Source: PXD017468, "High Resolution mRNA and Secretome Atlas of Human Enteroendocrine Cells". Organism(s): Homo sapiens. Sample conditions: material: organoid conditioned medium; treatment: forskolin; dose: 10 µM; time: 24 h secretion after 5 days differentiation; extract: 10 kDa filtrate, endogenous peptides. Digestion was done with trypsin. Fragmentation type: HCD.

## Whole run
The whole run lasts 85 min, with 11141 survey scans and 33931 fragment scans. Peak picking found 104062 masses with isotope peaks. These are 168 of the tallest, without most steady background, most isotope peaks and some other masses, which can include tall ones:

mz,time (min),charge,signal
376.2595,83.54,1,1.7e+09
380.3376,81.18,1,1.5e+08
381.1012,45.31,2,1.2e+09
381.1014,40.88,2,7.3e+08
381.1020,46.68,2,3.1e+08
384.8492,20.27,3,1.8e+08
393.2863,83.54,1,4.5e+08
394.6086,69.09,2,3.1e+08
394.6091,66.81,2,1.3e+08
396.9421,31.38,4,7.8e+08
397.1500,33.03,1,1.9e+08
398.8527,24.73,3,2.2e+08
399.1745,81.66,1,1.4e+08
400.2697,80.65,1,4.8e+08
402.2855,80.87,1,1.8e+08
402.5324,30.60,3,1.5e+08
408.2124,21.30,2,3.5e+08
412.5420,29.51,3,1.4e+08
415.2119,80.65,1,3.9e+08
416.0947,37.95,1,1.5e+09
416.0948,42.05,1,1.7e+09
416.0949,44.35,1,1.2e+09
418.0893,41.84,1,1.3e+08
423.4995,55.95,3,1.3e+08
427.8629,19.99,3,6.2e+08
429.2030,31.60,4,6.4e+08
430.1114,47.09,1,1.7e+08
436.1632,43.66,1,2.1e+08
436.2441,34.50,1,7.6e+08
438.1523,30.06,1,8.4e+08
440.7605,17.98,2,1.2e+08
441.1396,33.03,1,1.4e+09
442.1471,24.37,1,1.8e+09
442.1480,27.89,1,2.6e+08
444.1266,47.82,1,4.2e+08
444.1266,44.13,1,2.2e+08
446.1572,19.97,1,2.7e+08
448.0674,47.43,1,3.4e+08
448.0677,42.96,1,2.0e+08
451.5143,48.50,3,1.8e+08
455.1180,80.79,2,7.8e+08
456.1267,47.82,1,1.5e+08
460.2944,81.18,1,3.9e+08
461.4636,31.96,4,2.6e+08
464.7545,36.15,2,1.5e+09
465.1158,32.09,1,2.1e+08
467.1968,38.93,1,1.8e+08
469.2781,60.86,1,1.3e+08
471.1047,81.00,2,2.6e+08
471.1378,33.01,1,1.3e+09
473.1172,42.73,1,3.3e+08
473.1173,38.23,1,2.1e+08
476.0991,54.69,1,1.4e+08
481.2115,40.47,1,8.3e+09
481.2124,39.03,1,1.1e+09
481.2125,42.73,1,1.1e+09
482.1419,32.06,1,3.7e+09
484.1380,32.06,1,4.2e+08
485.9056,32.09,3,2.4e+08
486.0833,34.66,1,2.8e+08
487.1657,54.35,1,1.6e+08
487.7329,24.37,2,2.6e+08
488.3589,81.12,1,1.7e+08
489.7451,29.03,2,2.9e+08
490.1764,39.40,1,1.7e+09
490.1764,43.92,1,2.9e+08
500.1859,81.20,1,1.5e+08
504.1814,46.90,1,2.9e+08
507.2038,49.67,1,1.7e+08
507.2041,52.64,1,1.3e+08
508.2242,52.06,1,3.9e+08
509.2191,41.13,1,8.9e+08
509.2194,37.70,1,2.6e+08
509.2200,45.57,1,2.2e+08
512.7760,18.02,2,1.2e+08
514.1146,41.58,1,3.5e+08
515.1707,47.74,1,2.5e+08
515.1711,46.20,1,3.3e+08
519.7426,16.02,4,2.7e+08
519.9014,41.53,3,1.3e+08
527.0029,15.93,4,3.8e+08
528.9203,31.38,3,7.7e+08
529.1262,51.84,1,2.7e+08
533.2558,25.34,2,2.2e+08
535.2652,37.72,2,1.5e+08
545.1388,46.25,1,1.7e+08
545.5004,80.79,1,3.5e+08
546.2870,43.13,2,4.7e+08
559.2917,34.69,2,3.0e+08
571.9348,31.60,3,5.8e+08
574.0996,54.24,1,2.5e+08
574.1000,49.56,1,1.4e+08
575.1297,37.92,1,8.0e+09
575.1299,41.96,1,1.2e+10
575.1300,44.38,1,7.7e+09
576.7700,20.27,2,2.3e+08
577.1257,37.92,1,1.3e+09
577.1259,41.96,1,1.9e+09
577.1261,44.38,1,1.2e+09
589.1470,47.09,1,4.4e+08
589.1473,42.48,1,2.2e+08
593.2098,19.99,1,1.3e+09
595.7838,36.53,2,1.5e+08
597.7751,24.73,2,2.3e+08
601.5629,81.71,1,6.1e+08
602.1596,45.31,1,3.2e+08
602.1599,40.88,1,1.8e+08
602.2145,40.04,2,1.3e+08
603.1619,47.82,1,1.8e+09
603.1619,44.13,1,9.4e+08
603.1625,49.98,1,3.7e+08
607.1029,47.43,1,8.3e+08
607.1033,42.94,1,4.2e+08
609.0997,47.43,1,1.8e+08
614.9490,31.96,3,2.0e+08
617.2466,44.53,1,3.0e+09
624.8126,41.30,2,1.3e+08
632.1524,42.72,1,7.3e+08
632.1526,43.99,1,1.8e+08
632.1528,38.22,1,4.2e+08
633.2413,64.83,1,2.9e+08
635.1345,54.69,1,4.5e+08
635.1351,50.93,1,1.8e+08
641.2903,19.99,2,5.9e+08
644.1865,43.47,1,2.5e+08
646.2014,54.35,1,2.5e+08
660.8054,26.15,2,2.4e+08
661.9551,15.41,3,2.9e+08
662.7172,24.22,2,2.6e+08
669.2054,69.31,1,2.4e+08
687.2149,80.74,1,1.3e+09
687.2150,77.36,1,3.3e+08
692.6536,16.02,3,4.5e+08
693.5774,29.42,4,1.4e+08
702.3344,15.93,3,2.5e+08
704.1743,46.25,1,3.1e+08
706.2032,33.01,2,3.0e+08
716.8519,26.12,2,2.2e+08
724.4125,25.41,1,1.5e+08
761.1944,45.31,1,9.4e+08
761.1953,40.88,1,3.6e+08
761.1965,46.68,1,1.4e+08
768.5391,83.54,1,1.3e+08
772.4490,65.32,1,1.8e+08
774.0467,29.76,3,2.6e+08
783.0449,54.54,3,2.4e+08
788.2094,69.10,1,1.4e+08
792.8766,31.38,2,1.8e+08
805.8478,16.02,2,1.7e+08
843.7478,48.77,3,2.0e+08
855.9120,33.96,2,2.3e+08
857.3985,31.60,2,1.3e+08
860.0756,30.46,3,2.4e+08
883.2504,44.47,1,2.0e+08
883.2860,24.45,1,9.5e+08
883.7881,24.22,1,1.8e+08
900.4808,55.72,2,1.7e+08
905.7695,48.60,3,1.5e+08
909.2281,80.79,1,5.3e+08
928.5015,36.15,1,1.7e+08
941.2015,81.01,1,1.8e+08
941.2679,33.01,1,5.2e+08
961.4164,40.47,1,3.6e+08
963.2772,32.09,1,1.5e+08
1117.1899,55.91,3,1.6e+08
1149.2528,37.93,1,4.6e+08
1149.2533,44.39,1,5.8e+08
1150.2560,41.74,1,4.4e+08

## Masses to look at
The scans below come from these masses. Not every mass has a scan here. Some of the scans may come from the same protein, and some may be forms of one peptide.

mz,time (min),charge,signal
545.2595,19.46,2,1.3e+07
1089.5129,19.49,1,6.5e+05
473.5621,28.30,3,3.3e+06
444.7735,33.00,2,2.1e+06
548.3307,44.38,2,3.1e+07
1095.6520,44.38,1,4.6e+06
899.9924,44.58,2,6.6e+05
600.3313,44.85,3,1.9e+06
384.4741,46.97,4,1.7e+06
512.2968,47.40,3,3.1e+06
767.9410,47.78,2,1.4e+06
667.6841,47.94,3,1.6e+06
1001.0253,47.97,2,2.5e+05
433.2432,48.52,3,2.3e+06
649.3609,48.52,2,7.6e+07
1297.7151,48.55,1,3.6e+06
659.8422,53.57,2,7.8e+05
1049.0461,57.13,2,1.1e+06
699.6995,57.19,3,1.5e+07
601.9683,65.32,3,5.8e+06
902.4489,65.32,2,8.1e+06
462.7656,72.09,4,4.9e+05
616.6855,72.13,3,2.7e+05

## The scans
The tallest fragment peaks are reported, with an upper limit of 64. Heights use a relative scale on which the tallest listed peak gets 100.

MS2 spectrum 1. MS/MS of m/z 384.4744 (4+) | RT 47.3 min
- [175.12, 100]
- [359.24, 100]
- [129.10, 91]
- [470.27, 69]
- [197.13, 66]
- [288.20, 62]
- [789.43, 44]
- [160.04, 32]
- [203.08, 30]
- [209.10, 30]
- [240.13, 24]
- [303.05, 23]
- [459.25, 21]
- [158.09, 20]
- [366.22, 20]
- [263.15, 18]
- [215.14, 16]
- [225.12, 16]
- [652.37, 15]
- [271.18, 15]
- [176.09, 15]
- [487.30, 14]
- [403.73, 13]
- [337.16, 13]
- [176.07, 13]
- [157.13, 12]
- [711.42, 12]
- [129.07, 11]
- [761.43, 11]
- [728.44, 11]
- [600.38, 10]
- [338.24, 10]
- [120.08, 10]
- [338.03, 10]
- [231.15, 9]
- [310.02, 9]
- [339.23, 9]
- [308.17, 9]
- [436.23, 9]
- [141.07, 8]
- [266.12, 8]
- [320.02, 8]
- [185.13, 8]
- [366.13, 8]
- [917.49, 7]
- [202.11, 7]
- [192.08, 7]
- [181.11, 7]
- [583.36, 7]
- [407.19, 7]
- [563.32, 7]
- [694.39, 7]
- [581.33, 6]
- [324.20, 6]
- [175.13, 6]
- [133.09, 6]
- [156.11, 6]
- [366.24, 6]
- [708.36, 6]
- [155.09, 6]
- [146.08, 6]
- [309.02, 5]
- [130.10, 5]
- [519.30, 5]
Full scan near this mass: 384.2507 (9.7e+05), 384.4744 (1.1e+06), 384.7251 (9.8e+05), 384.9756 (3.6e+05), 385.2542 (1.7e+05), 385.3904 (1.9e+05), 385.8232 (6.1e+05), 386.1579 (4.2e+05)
Best candidate: ELEKVAHQLQALR
Estimated confidence: 0.99
Close rivals: none in contention
Protein: Chromogranin-A (CHGA, P10645)
Assignments: 157.13 (int(AL-CO)), 158.09 (y(1)-NH3), 175.12 (y(1)), 181.11 (int(AH-CO)), 185.13 (int(AL)), 209.10 (int(AH)), 215.14 (a(2)), 225.12 (b(2)-H2O), 266.12 (int(HQ)), 271.18 (y(2)-NH3), 288.20 (y(2)), 308.17 (int(VAH)), 337.16 (int(AHQ)), 359.24 (y(3)), 436.23 (int(VAHQ)), 459.25 (b(8)-H2O²⁺), 470.27 (y(4)-NH3), 487.30 (y(4)), 581.33 (b(5)-H2O), 583.36 (y(5)-NH3), 600.38 (y(5)), 652.37 (b(6)-H2O), 711.42 (y(6)-NH3), 728.44 (y(6)), 789.43 (b(7)-H2O), 917.49 (b(8)-H2O)

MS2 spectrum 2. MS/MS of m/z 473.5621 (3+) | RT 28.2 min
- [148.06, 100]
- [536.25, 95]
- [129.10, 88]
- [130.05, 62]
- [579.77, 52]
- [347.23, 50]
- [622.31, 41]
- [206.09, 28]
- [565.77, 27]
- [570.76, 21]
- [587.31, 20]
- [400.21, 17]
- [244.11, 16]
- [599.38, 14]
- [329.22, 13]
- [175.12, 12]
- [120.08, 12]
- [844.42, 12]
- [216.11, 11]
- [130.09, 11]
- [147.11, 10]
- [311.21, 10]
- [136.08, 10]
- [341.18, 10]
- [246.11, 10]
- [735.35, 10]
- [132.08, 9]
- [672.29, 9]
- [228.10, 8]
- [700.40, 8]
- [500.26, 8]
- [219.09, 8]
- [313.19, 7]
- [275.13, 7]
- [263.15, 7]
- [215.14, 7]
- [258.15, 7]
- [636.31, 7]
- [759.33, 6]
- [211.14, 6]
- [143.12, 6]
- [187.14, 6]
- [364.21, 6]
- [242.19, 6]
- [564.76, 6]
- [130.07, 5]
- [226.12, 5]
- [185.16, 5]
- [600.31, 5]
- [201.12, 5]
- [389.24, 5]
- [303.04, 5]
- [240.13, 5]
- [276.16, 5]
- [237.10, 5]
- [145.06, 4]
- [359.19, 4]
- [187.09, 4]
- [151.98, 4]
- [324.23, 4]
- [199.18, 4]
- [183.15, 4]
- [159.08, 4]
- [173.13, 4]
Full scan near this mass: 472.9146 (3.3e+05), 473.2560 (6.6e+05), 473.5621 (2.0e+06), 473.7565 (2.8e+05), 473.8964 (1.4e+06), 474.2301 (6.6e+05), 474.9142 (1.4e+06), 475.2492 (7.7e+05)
Best candidate: GWRPSSREDSLE
Estimated confidence: 0.80
Close rivals: other 0.20
Protein: Chromogranin-A (CHGA, P10645), if the peptide is right
Assignments: 130.05 (y(1)-H2O), 148.06 (y(1)), 216.11 (a(2)), 244.11 (b(2)), 400.21 (b(3)), 536.25 (b(9)²⁺), 570.76 (b(10)-H2O²⁺), 579.77 (b(10)²⁺), 636.31 (b(11)²⁺), 672.29 (int(PSSRED))

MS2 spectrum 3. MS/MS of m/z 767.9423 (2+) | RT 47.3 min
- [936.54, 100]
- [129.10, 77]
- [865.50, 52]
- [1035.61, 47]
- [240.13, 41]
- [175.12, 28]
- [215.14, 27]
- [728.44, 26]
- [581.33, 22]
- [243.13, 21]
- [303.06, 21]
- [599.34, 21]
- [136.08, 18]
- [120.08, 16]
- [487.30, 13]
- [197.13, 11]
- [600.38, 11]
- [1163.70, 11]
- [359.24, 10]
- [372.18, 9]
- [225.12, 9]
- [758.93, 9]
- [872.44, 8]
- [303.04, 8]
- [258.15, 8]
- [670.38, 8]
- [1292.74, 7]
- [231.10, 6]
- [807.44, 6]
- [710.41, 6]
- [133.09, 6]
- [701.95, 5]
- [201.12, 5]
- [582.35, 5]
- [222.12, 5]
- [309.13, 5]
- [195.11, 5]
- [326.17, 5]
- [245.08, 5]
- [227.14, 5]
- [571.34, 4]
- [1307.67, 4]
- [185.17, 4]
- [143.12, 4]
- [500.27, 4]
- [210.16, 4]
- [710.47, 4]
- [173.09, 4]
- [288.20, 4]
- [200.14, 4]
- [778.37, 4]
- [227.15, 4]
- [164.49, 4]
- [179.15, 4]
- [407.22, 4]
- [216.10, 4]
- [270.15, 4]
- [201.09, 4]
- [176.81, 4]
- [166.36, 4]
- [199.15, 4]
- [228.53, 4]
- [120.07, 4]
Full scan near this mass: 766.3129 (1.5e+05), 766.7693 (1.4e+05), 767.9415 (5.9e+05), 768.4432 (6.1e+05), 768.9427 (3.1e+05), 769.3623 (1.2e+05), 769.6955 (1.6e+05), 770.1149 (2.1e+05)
The same neutral mass as scan 1, at another charge and at about the same time. Shared peaks include scan 1's y(1), y(2), y(3), y(4), y(5) and y(6).
Best candidate: ELEKVAHQLQALR
Estimated confidence: 0.99
Close rivals: none in contention
Protein: Chromogranin-A (CHGA, P10645)
Assignments: 175.12 (y(1)), 215.14 (a(2)), 225.12 (b(2)-H2O), 240.13 (int(EK-H2O)), 243.13 (b(2)), 258.15 (int(EK)), 288.20 (y(2)), 359.24 (y(3)), 372.18 (b(3)), 487.30 (y(4)), 500.27 (b(4)), 571.34 (a(5)), 581.33 (b(5)-H2O), 582.35 (y(10)²⁺), 599.34 (b(5)), 600.38 (y(5)), 728.44 (y(6)), 758.93 (parent-H2O²⁺), 865.50 (y(7)), 936.54 (y(8)), 1035.61 (y(9)), 1163.70 (y(10)), 1292.74 (y(11))

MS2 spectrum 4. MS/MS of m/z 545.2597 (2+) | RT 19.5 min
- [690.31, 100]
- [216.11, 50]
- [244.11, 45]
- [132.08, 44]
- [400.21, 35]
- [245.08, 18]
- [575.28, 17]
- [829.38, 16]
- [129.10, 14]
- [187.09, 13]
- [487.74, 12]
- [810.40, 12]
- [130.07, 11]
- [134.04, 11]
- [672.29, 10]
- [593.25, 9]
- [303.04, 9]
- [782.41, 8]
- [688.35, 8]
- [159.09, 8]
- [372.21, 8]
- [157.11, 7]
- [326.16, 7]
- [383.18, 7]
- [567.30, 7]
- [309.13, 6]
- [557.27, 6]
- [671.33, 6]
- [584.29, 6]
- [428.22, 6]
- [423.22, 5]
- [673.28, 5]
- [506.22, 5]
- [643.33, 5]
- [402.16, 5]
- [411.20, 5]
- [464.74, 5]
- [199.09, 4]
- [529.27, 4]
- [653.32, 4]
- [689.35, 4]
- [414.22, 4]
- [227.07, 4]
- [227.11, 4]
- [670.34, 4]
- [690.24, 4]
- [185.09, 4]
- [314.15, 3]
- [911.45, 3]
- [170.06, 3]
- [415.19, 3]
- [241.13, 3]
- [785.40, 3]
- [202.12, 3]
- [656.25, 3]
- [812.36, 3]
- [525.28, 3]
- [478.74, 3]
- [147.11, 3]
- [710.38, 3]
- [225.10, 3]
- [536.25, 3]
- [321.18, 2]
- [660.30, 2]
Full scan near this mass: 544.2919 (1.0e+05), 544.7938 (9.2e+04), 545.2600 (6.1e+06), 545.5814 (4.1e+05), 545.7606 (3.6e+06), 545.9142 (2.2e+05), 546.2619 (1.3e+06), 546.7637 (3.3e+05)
Best candidate: GWRPSSRED
Estimated confidence: 0.99
Close rivals: none in contention
Protein: Chromogranin-A (CHGA, P10645)
Assignments: 134.04 (y(1)), 159.09 (imm(W)), 185.09 (int(PS)), 216.11 (a(2)), 244.11 (b(2)), 245.08 (y(2)-H2O), 372.21 (a(3)), 383.18 (b(3)-NH3), 400.21 (b(3)), 402.16 (y(3)-NH3), 414.22 (b(7)²⁺), 415.19 (y(7)-NH3²⁺), 428.22 (int(RPSS)), 478.74 (b(8)²⁺), 506.22 (y(4)), 536.25 (parent-H2O²⁺), 557.27 (int(PSSRE)), 584.29 (b(5)), 593.25 (y(5)), 643.33 (a(6)), 653.32 (b(6)-H2O), 671.33 (b(6)), 672.29 (y(6)-H2O), 673.28 (y(6)-NH3), 690.31 (y(6)), 810.40 (b(7)-NH3), 829.38 (y(7)-NH3)

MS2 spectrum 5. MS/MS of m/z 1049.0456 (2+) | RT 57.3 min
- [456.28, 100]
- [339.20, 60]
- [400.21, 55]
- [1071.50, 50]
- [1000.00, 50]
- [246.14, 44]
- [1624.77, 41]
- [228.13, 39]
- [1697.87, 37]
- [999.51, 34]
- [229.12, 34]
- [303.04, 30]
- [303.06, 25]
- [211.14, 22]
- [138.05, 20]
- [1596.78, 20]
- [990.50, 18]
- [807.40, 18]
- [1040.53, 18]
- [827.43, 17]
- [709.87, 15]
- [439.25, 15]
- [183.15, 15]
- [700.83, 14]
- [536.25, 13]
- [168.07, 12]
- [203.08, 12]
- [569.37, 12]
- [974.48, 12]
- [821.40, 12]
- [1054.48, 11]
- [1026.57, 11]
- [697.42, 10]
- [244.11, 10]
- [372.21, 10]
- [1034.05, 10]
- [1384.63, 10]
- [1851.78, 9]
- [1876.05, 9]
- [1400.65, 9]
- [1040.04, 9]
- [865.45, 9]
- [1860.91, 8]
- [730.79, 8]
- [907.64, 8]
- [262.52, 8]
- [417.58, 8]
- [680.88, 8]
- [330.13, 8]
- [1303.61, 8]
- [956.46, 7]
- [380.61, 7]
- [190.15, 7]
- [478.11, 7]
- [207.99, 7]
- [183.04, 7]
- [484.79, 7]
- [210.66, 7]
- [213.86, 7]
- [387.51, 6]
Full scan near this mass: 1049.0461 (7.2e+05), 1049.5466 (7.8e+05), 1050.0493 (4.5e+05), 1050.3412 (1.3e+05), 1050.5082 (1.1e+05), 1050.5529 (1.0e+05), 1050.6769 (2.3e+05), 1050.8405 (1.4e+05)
Against scan 4, the neutral mass is about 1007.57 Da heavier. The peaks in common include scan 4's b(2) and b(3). Shifted by that mass: that scan's y(6) to 1697.87 (y(16) here).
Best candidate: GWRPSSREDSLEAGLPLQV
Estimated confidence: 0.99
Close rivals: none in contention
Protein: Chromogranin-A (CHGA, P10645)
Assignments: 183.15 (int(LP-CO)), 211.14 (int(LP)), 228.13 (y(2)-H2O), 229.12 (y(2)-NH3), 244.11 (b(2)), 246.14 (y(2)), 339.20 (int(PLQ)), 372.21 (a(3)), 400.21 (b(3)), 439.25 (y(4)-NH3), 456.28 (y(4)), 536.25 (b(9)²⁺), 569.37 (y(5)), 697.42 (y(7)), 700.83 (b(12)²⁺), 821.40 (b(15)²⁺), 827.43 (b(7)), 956.46 (b(8)), 990.50 (b(18)²⁺), 1026.57 (y(10)), 1040.04 (parent-H2O²⁺), 1040.53 (parent-NH3²⁺), 1054.48 (b(9)-NH3), 1071.50 (b(9)), 1400.65 (b(12)), 1624.77 (b(15)-NH3), 1697.87 (y(16))

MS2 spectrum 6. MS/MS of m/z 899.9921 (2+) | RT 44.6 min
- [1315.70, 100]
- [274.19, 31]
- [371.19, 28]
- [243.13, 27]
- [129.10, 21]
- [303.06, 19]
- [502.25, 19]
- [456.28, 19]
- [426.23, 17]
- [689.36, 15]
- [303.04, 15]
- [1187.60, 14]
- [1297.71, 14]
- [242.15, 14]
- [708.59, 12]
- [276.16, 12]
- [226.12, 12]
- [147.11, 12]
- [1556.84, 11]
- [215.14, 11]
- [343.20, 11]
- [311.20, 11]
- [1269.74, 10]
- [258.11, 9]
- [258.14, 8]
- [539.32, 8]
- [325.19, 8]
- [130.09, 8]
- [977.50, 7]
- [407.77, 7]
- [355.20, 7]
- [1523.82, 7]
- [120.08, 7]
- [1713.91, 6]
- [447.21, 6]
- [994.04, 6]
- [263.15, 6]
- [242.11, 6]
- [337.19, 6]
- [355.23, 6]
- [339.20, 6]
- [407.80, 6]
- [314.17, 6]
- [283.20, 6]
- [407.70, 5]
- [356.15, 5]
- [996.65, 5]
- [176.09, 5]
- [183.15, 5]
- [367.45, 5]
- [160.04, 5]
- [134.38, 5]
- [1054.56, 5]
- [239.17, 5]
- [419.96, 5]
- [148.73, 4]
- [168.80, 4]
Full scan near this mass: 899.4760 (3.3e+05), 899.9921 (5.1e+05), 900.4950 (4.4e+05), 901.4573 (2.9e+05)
Best candidate: LEAGLPLQVRGYPEEK
Estimated confidence: 0.99
Close rivals: none in contention
Protein: Chromogranin-A (CHGA, P10645)
Assignments: 129.10 (y(1)-H2O), 130.09 (y(1)-NH3), 147.11 (y(1)), 215.14 (a(2)), 242.15 (int(LQ)), 243.13 (b(2)), 258.11 (int(EAG)), 258.14 (y(2)-H2O), 276.16 (y(2)), 314.17 (b(3)), 339.20 (int(PLQ)), 343.20 (a(4)), 356.15 (int(PEE)), 371.19 (b(4)), 502.25 (y(4)), 539.32 (b(10)²⁺), 977.50 (y(8)), 1269.74 (a(12)), 1297.71 (b(12)), 1315.70 (y(11)), 1523.82 (b(14)), 1556.84 (y(14))

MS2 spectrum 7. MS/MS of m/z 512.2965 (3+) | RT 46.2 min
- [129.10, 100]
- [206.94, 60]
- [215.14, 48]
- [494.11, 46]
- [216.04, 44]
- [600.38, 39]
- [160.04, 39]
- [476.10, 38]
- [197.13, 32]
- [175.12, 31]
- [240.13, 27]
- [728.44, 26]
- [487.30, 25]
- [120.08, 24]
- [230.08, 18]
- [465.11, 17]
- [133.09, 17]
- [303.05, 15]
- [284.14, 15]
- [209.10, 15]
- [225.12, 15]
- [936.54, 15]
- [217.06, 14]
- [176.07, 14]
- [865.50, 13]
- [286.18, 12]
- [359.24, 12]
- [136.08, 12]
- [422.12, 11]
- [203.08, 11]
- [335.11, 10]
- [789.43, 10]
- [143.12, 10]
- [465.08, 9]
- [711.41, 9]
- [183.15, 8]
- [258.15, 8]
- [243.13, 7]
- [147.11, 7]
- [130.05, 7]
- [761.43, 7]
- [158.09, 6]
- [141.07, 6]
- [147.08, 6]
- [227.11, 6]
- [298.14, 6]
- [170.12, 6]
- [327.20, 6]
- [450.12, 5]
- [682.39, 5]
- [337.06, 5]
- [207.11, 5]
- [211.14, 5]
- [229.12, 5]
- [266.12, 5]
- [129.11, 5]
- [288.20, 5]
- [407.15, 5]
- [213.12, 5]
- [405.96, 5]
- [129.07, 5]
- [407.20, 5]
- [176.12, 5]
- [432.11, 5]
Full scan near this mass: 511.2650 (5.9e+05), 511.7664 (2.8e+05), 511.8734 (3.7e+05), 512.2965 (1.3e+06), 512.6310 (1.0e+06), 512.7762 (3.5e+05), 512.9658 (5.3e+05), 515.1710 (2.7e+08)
Same neutral mass as scan 1, in a different charge state. Recurring here: that scan's y(1), y(2), y(3), y(4), y(5) and y(6).
Best candidate: ELEKVAHQLQALR
Estimated confidence: 0.99
Close rivals: none in contention
Protein: Chromogranin-A (CHGA, P10645)
Assignments: 158.09 (y(1)-NH3), 175.12 (y(1)), 215.14 (a(2)), 225.12 (b(2)-H2O), 243.13 (b(2)), 288.20 (y(2)), 359.24 (y(3)), 487.30 (y(4)), 600.38 (y(5)), 711.41 (y(6)-NH3), 728.44 (y(6)), 789.43 (b(7)-H2O), 865.50 (y(7)), 936.54 (y(8))

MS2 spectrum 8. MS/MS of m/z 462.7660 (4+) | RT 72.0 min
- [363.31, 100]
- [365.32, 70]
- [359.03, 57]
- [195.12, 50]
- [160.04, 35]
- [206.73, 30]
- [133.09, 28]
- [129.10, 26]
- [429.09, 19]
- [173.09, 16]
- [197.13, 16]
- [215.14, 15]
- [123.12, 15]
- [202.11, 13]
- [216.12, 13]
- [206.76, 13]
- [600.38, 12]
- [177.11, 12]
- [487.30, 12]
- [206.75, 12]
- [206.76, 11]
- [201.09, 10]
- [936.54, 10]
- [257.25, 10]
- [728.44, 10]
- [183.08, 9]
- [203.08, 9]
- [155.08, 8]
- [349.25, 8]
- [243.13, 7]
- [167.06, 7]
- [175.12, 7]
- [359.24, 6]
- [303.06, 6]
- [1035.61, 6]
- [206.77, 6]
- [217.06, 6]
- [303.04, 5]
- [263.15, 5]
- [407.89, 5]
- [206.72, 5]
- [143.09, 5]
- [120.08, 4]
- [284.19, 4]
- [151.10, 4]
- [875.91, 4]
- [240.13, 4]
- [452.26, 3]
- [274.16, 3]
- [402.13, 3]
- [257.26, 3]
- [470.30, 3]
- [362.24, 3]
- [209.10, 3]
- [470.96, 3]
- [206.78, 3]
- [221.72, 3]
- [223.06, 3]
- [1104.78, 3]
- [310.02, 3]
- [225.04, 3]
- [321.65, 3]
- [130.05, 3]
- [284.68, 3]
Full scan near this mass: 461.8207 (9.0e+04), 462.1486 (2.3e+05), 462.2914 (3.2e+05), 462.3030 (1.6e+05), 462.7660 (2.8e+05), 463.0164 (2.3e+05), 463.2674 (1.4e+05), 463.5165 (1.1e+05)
Compared with scan 3, this peptide measures about 313.16 Da heavier. The peaks in common include scan 3's y(1), y(3), y(4), y(5), y(6), y(8) and y(9).
Best candidate: IEAELEKVAHQLQALR
Estimated confidence: 0.90
Close rivals: none in contention
Protein: Chromogranin-A (CHGA, P10645)
Assignments: 175.12 (y(1)), 215.14 (a(2)), 243.13 (b(2)), 359.24 (y(3)), 487.30 (y(4)), 600.38 (y(5)), 728.44 (y(6)), 936.54 (y(8)), 1035.61 (y(9))

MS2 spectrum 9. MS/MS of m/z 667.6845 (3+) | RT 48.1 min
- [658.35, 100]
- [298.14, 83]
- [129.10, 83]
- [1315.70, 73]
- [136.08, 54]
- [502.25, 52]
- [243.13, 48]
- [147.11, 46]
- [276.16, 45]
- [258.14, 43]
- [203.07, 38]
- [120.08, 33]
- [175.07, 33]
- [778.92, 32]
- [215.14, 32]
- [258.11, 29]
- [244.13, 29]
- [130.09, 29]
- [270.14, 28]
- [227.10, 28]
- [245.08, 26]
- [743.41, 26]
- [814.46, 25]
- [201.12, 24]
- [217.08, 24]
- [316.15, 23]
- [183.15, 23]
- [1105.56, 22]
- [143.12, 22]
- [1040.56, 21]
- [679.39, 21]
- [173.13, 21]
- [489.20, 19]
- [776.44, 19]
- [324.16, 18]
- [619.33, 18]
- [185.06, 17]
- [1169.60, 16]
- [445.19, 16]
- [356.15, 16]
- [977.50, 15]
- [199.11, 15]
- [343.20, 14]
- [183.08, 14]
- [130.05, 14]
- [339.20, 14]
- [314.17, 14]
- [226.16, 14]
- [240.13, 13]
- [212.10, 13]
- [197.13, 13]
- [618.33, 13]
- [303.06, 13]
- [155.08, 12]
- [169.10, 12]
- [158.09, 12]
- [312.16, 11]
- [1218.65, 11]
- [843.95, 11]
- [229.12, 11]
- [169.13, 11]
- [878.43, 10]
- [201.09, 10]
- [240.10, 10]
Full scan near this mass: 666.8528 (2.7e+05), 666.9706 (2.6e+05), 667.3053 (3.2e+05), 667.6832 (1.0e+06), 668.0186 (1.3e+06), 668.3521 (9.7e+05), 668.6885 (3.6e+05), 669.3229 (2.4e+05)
Relative to scan 6, the neutral mass is about 202.06 Da heavier. Recurring here: that scan's y(1), y(2), y(4), y(8) and y(11). Moved by the same mass: that scan's b(2) to 445.19 (b(4) here).
Best candidate: DSLEAGLPLQVRGYPEEK
Estimated confidence: 0.99
Close rivals: none in contention
Protein: Chromogranin-A (CHGA, P10645)
Assignments: 129.10 (y(1)-H2O), 130.09 (y(1)-NH3), 136.08 (imm(Y)), 147.11 (y(1)), 173.13 (int(SL-CO)), 175.07 (a(2)), 183.08 (int(EA-H2O)), 185.06 (b(2)-H2O), 199.11 (int(PE-CO)), 201.09 (int(EA)), 201.12 (int(SL)), 203.07 (b(2)), 215.14 (int(LE-CO)), 227.10 (int(PE)), 240.10 (int(EAG-H2O)), 243.13 (int(LE)), 258.11 (int(EAG)), 258.14 (y(2)-H2O), 276.16 (y(2)), 298.14 (b(3)-H2O), 314.17 (int(LEA)), 316.15 (b(3)), 324.16 (y(5)-H2O²⁺), 339.20 (int(PLQ)), 356.15 (int(PEE)), 445.19 (b(4)), 502.25 (y(4)), 658.35 (y(11)²⁺), 743.41 (y(13)²⁺), 778.92 (y(14)²⁺), 878.43 (y(7)), 977.50 (y(8)), 1105.56 (y(9)), 1218.65 (y(10)), 1315.70 (y(11))

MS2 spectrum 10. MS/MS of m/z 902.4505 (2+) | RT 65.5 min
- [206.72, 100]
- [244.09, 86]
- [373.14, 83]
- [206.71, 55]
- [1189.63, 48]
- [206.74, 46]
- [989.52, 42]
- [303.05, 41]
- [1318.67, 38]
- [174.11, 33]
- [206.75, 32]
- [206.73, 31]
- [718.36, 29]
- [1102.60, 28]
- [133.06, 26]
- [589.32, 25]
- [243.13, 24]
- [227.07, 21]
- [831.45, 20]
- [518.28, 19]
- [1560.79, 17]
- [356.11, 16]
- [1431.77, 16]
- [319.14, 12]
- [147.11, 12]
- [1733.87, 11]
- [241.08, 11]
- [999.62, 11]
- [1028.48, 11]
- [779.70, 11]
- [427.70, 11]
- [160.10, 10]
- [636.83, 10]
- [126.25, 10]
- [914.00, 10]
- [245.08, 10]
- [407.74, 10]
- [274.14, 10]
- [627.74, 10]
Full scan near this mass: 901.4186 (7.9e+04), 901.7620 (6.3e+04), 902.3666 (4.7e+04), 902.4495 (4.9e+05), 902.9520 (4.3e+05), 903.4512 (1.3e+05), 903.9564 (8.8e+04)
Best candidate: DQELESLSAIEAELEK
Estimated confidence: 0.99
Close rivals: none in contention
Protein: Chromogranin-A (CHGA, P10645)
Assignments: 147.11 (y(1)), 227.07 (b(2)-NH3), 243.13 (int(EL)), 244.09 (b(2)), 356.11 (b(3)-NH3), 373.14 (b(3)), 518.28 (y(4)), 589.32 (y(5)), 718.36 (y(6)), 831.45 (y(7)), 989.52 (y(9)), 1102.60 (y(10)), 1189.63 (y(11)), 1318.67 (y(12)), 1431.77 (y(13)), 1560.79 (y(14))

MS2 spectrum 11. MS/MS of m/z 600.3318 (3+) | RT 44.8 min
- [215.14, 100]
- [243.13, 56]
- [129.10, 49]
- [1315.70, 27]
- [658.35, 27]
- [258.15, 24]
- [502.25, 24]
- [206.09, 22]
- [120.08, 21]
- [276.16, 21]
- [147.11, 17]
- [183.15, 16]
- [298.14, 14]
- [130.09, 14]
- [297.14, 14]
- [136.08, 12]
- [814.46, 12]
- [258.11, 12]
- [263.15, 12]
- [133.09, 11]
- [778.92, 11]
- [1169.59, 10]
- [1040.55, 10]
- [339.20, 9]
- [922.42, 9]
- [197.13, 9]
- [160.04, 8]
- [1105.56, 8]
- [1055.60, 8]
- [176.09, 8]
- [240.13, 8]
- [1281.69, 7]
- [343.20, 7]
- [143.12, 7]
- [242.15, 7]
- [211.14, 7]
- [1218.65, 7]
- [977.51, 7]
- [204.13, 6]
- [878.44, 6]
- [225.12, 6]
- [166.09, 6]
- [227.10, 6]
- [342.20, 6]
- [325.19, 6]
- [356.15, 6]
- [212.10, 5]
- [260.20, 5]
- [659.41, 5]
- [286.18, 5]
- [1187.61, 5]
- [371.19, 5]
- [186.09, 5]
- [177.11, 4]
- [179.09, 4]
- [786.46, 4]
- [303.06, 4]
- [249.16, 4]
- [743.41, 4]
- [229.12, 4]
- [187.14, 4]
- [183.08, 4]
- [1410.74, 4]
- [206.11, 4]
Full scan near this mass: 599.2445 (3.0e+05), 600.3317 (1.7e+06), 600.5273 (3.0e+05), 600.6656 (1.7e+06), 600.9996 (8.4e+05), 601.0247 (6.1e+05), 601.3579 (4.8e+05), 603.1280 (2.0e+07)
Same neutral mass as scan 6, at another charge and at about the same time. Shared peaks include that scan's b(2), b(4), y(1), y(2), y(4), y(8) and y(11).
Best candidate: LEAGLPLQVRGYPEEK
Estimated confidence: 0.99
Close rivals: none in contention
Protein: Chromogranin-A (CHGA, P10645)
Assignments: 129.10 (y(1)-H2O), 130.09 (y(1)-NH3), 136.08 (imm(Y)), 147.11 (y(1)), 183.15 (int(LP-CO)), 211.14 (int(LP)), 215.14 (a(2)), 225.12 (b(2)-H2O), 227.10 (int(PE)), 242.15 (int(LQ)), 243.13 (b(2)), 258.11 (int(EAG)), 258.15 (y(2)-H2O), 276.16 (y(2)), 286.18 (a(3)), 339.20 (int(PLQ)), 343.20 (a(4)), 356.15 (int(PEE)), 371.19 (b(4)), 502.25 (y(4)), 658.35 (y(11)²⁺), 743.41 (y(13)²⁺), 778.92 (y(14)²⁺), 878.44 (y(7)), 977.51 (y(8)), 1105.56 (y(9)), 1218.65 (y(10)), 1315.70 (y(11))

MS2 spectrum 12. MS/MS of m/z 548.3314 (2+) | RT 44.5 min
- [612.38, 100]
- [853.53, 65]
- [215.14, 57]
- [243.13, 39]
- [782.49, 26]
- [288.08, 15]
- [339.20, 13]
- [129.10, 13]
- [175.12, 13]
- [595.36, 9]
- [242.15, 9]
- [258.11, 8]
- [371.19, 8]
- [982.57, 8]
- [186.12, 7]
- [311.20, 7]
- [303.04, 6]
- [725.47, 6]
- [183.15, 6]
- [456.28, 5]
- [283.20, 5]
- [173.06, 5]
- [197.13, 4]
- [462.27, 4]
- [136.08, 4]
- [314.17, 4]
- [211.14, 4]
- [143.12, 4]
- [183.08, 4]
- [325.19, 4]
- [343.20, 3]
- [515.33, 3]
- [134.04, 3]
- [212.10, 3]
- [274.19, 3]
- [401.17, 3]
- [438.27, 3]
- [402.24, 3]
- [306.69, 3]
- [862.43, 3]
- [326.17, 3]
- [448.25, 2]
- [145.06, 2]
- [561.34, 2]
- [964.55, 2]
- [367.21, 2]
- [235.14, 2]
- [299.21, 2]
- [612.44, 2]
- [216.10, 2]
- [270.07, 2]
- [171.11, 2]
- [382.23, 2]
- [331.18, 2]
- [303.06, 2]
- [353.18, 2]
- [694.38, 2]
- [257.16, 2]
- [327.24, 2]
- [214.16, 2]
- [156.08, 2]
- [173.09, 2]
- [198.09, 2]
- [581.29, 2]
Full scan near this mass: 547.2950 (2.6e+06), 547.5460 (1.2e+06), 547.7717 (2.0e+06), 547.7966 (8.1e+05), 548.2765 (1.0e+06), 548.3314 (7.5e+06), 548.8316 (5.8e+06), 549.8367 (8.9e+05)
Against scan 6, this peptide measures about 703.32 Da lighter. Shared peaks include that scan's b(2), b(3) and b(4). Shifted by that mass: scan 6's y(8) to 274.19 (y(2) here), y(11) to 612.38 (y(5) here), y(14) to 853.53 (y(8) here).
Best candidate: LEAGLPLQVR
Estimated confidence: 0.99
Close rivals: none in contention
Protein: Chromogranin-A (CHGA, P10645)
Assignments: 143.12 (int(GL-CO)), 171.11 (int(GL)), 175.12 (y(1)), 183.15 (int(LP-CO)), 211.14 (int(LP)), 214.16 (int(LQ-CO)), 215.14 (a(2)), 242.15 (int(LQ)), 243.13 (b(2)), 257.16 (y(2)-NH3), 258.11 (int(EAG)), 274.19 (y(2)), 306.69 (y(5)²⁺), 314.17 (b(3)), 339.20 (int(PLQ)), 343.20 (a(4)), 353.18 (b(4)-H2O), 371.19 (b(4)), 402.24 (y(3)), 438.27 (int(PLQV)), 515.33 (y(4)), 595.36 (y(5)-NH3), 612.38 (y(5)), 725.47 (y(6)), 782.49 (y(7)), 853.53 (y(8)), 964.55 (y(9)-H2O), 982.57 (y(9))

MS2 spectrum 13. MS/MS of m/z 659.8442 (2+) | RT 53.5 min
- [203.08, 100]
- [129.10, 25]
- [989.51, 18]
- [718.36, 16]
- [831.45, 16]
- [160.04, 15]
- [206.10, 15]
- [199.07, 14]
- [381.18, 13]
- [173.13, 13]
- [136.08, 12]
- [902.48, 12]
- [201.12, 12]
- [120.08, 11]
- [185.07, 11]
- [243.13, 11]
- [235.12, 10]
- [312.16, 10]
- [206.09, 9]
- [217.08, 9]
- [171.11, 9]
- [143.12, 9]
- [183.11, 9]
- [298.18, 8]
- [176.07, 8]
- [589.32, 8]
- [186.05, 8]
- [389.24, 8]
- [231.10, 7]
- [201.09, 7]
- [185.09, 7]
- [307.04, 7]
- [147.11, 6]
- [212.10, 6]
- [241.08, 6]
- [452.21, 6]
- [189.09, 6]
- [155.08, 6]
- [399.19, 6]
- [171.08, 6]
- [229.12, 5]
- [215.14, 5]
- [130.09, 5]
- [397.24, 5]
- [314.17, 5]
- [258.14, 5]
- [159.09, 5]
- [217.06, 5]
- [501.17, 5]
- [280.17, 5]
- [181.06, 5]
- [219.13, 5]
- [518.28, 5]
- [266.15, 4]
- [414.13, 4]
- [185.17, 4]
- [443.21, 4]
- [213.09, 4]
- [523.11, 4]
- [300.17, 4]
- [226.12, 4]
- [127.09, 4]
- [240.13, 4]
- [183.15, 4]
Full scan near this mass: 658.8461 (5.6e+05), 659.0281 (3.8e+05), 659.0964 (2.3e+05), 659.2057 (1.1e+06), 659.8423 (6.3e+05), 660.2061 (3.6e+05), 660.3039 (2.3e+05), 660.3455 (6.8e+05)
Against scan 10, the neutral mass is about 485.21 Da lighter. Shared peaks include that scan's y(1), y(4), y(5), y(6), y(7) and y(9).
Best candidate: ESLSAIEAELEK
Estimated confidence: 0.99
Close rivals: none in contention
Protein: Chromogranin-A (CHGA, P10645)
Assignments: 129.10 (y(1)-H2O), 130.09 (y(1)-NH3), 147.11 (y(1)), 189.09 (a(2)), 199.07 (b(2)-H2O), 217.08 (b(2)), 258.14 (y(2)-H2O), 312.16 (b(3)-H2O), 314.17 (int(AIE)), 389.24 (y(3)), 399.19 (b(4)-H2O), 443.21 (int(IEAE)), 518.28 (y(4)), 589.32 (y(5)), 718.36 (y(6)), 831.45 (y(7)), 902.48 (y(8)), 989.51 (y(9))

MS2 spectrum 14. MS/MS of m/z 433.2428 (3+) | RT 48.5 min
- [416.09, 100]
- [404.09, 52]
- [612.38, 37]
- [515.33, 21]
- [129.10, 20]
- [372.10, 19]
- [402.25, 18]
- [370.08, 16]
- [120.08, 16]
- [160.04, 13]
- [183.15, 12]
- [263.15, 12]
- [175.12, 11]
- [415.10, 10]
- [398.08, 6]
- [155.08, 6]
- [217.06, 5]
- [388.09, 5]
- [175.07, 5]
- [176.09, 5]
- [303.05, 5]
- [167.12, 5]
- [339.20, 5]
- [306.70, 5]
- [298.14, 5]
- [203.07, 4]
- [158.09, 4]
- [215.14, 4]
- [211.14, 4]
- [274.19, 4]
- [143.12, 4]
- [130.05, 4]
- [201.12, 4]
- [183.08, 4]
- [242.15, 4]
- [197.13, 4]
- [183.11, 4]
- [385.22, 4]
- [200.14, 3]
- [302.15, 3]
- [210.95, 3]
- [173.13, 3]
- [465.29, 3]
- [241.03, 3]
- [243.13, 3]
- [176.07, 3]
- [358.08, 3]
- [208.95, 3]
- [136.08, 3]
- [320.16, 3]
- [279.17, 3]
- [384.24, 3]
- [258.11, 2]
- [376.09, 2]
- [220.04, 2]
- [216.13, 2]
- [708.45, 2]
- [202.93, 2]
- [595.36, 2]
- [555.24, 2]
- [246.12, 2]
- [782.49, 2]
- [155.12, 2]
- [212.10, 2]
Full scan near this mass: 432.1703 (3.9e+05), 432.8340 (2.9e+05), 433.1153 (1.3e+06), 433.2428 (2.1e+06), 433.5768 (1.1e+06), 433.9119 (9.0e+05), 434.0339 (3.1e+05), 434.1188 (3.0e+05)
Relative to scan 12, the neutral mass is about 202.06 Da heavier. Shared peaks include that scan's y(1), y(2), y(3), y(4), y(5), y(5)²⁺ and y(7).
Best candidate: DSLEAGLPLQVR
Estimated confidence: 0.99
Close rivals: none in contention
Protein: Chromogranin-A (CHGA, P10645)
Assignments: 158.09 (y(1)-NH3), 175.07 (a(2)), 175.12 (y(1)), 203.07 (b(2)), 242.15 (int(AGL)), 258.11 (int(EAG)), 274.19 (y(2)), 298.14 (b(3)-H2O), 306.70 (y(5)²⁺), 339.20 (int(PLQ)), 384.24 (y(3)-H2O), 385.22 (y(3)-NH3), 402.25 (y(3)), 515.33 (y(4)), 555.24 (b(6)-H2O), 595.36 (y(5)-NH3), 612.38 (y(5)), 782.49 (y(7))

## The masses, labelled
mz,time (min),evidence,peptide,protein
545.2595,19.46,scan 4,GWRPSSRED,CHGA
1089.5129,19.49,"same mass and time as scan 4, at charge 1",GWRPSSRED,CHGA
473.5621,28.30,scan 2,GWRPSSREDSLE (uncertain),"CHGA, if the peptide is right"
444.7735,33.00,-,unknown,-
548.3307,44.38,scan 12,LEAGLPLQVR,CHGA
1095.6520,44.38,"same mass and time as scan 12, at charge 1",LEAGLPLQVR,CHGA
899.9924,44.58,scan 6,LEAGLPLQVRGYPEEK,CHGA
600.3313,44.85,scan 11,LEAGLPLQVRGYPEEK,CHGA
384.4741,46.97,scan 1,ELEKVAHQLQALR,CHGA
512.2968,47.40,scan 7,ELEKVAHQLQALR,CHGA
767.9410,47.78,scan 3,ELEKVAHQLQALR,CHGA
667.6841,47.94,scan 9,DSLEAGLPLQVRGYPEEK,CHGA
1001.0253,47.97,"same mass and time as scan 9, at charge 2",DSLEAGLPLQVRGYPEEK,CHGA
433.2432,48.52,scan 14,DSLEAGLPLQVR,CHGA
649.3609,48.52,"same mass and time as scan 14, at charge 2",DSLEAGLPLQVR,CHGA
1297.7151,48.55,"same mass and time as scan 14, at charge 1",DSLEAGLPLQVR,CHGA
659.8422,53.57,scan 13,ESLSAIEAELEK,CHGA
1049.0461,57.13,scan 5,GWRPSSREDSLEAGLPLQV,CHGA
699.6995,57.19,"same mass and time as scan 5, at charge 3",GWRPSSREDSLEAGLPLQV,CHGA
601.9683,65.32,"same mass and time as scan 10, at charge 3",DQELESLSAIEAELEK,CHGA
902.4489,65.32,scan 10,DQELESLSAIEAELEK,CHGA
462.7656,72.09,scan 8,IEAELEKVAHQLQALR,CHGA
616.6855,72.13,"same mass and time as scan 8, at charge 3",IEAELEKVAHQLQALR,CHGA

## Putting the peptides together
- Scans 1, 3, 4, 5, 6, 7, 8, 9, 10, 11, 12, 13 and 14: 10 peptides of Chromogranin-A (CHGA, P10645). These scans cover residues 393-418 and 431-455 of its 457 residues. Scan 2 may belong here too.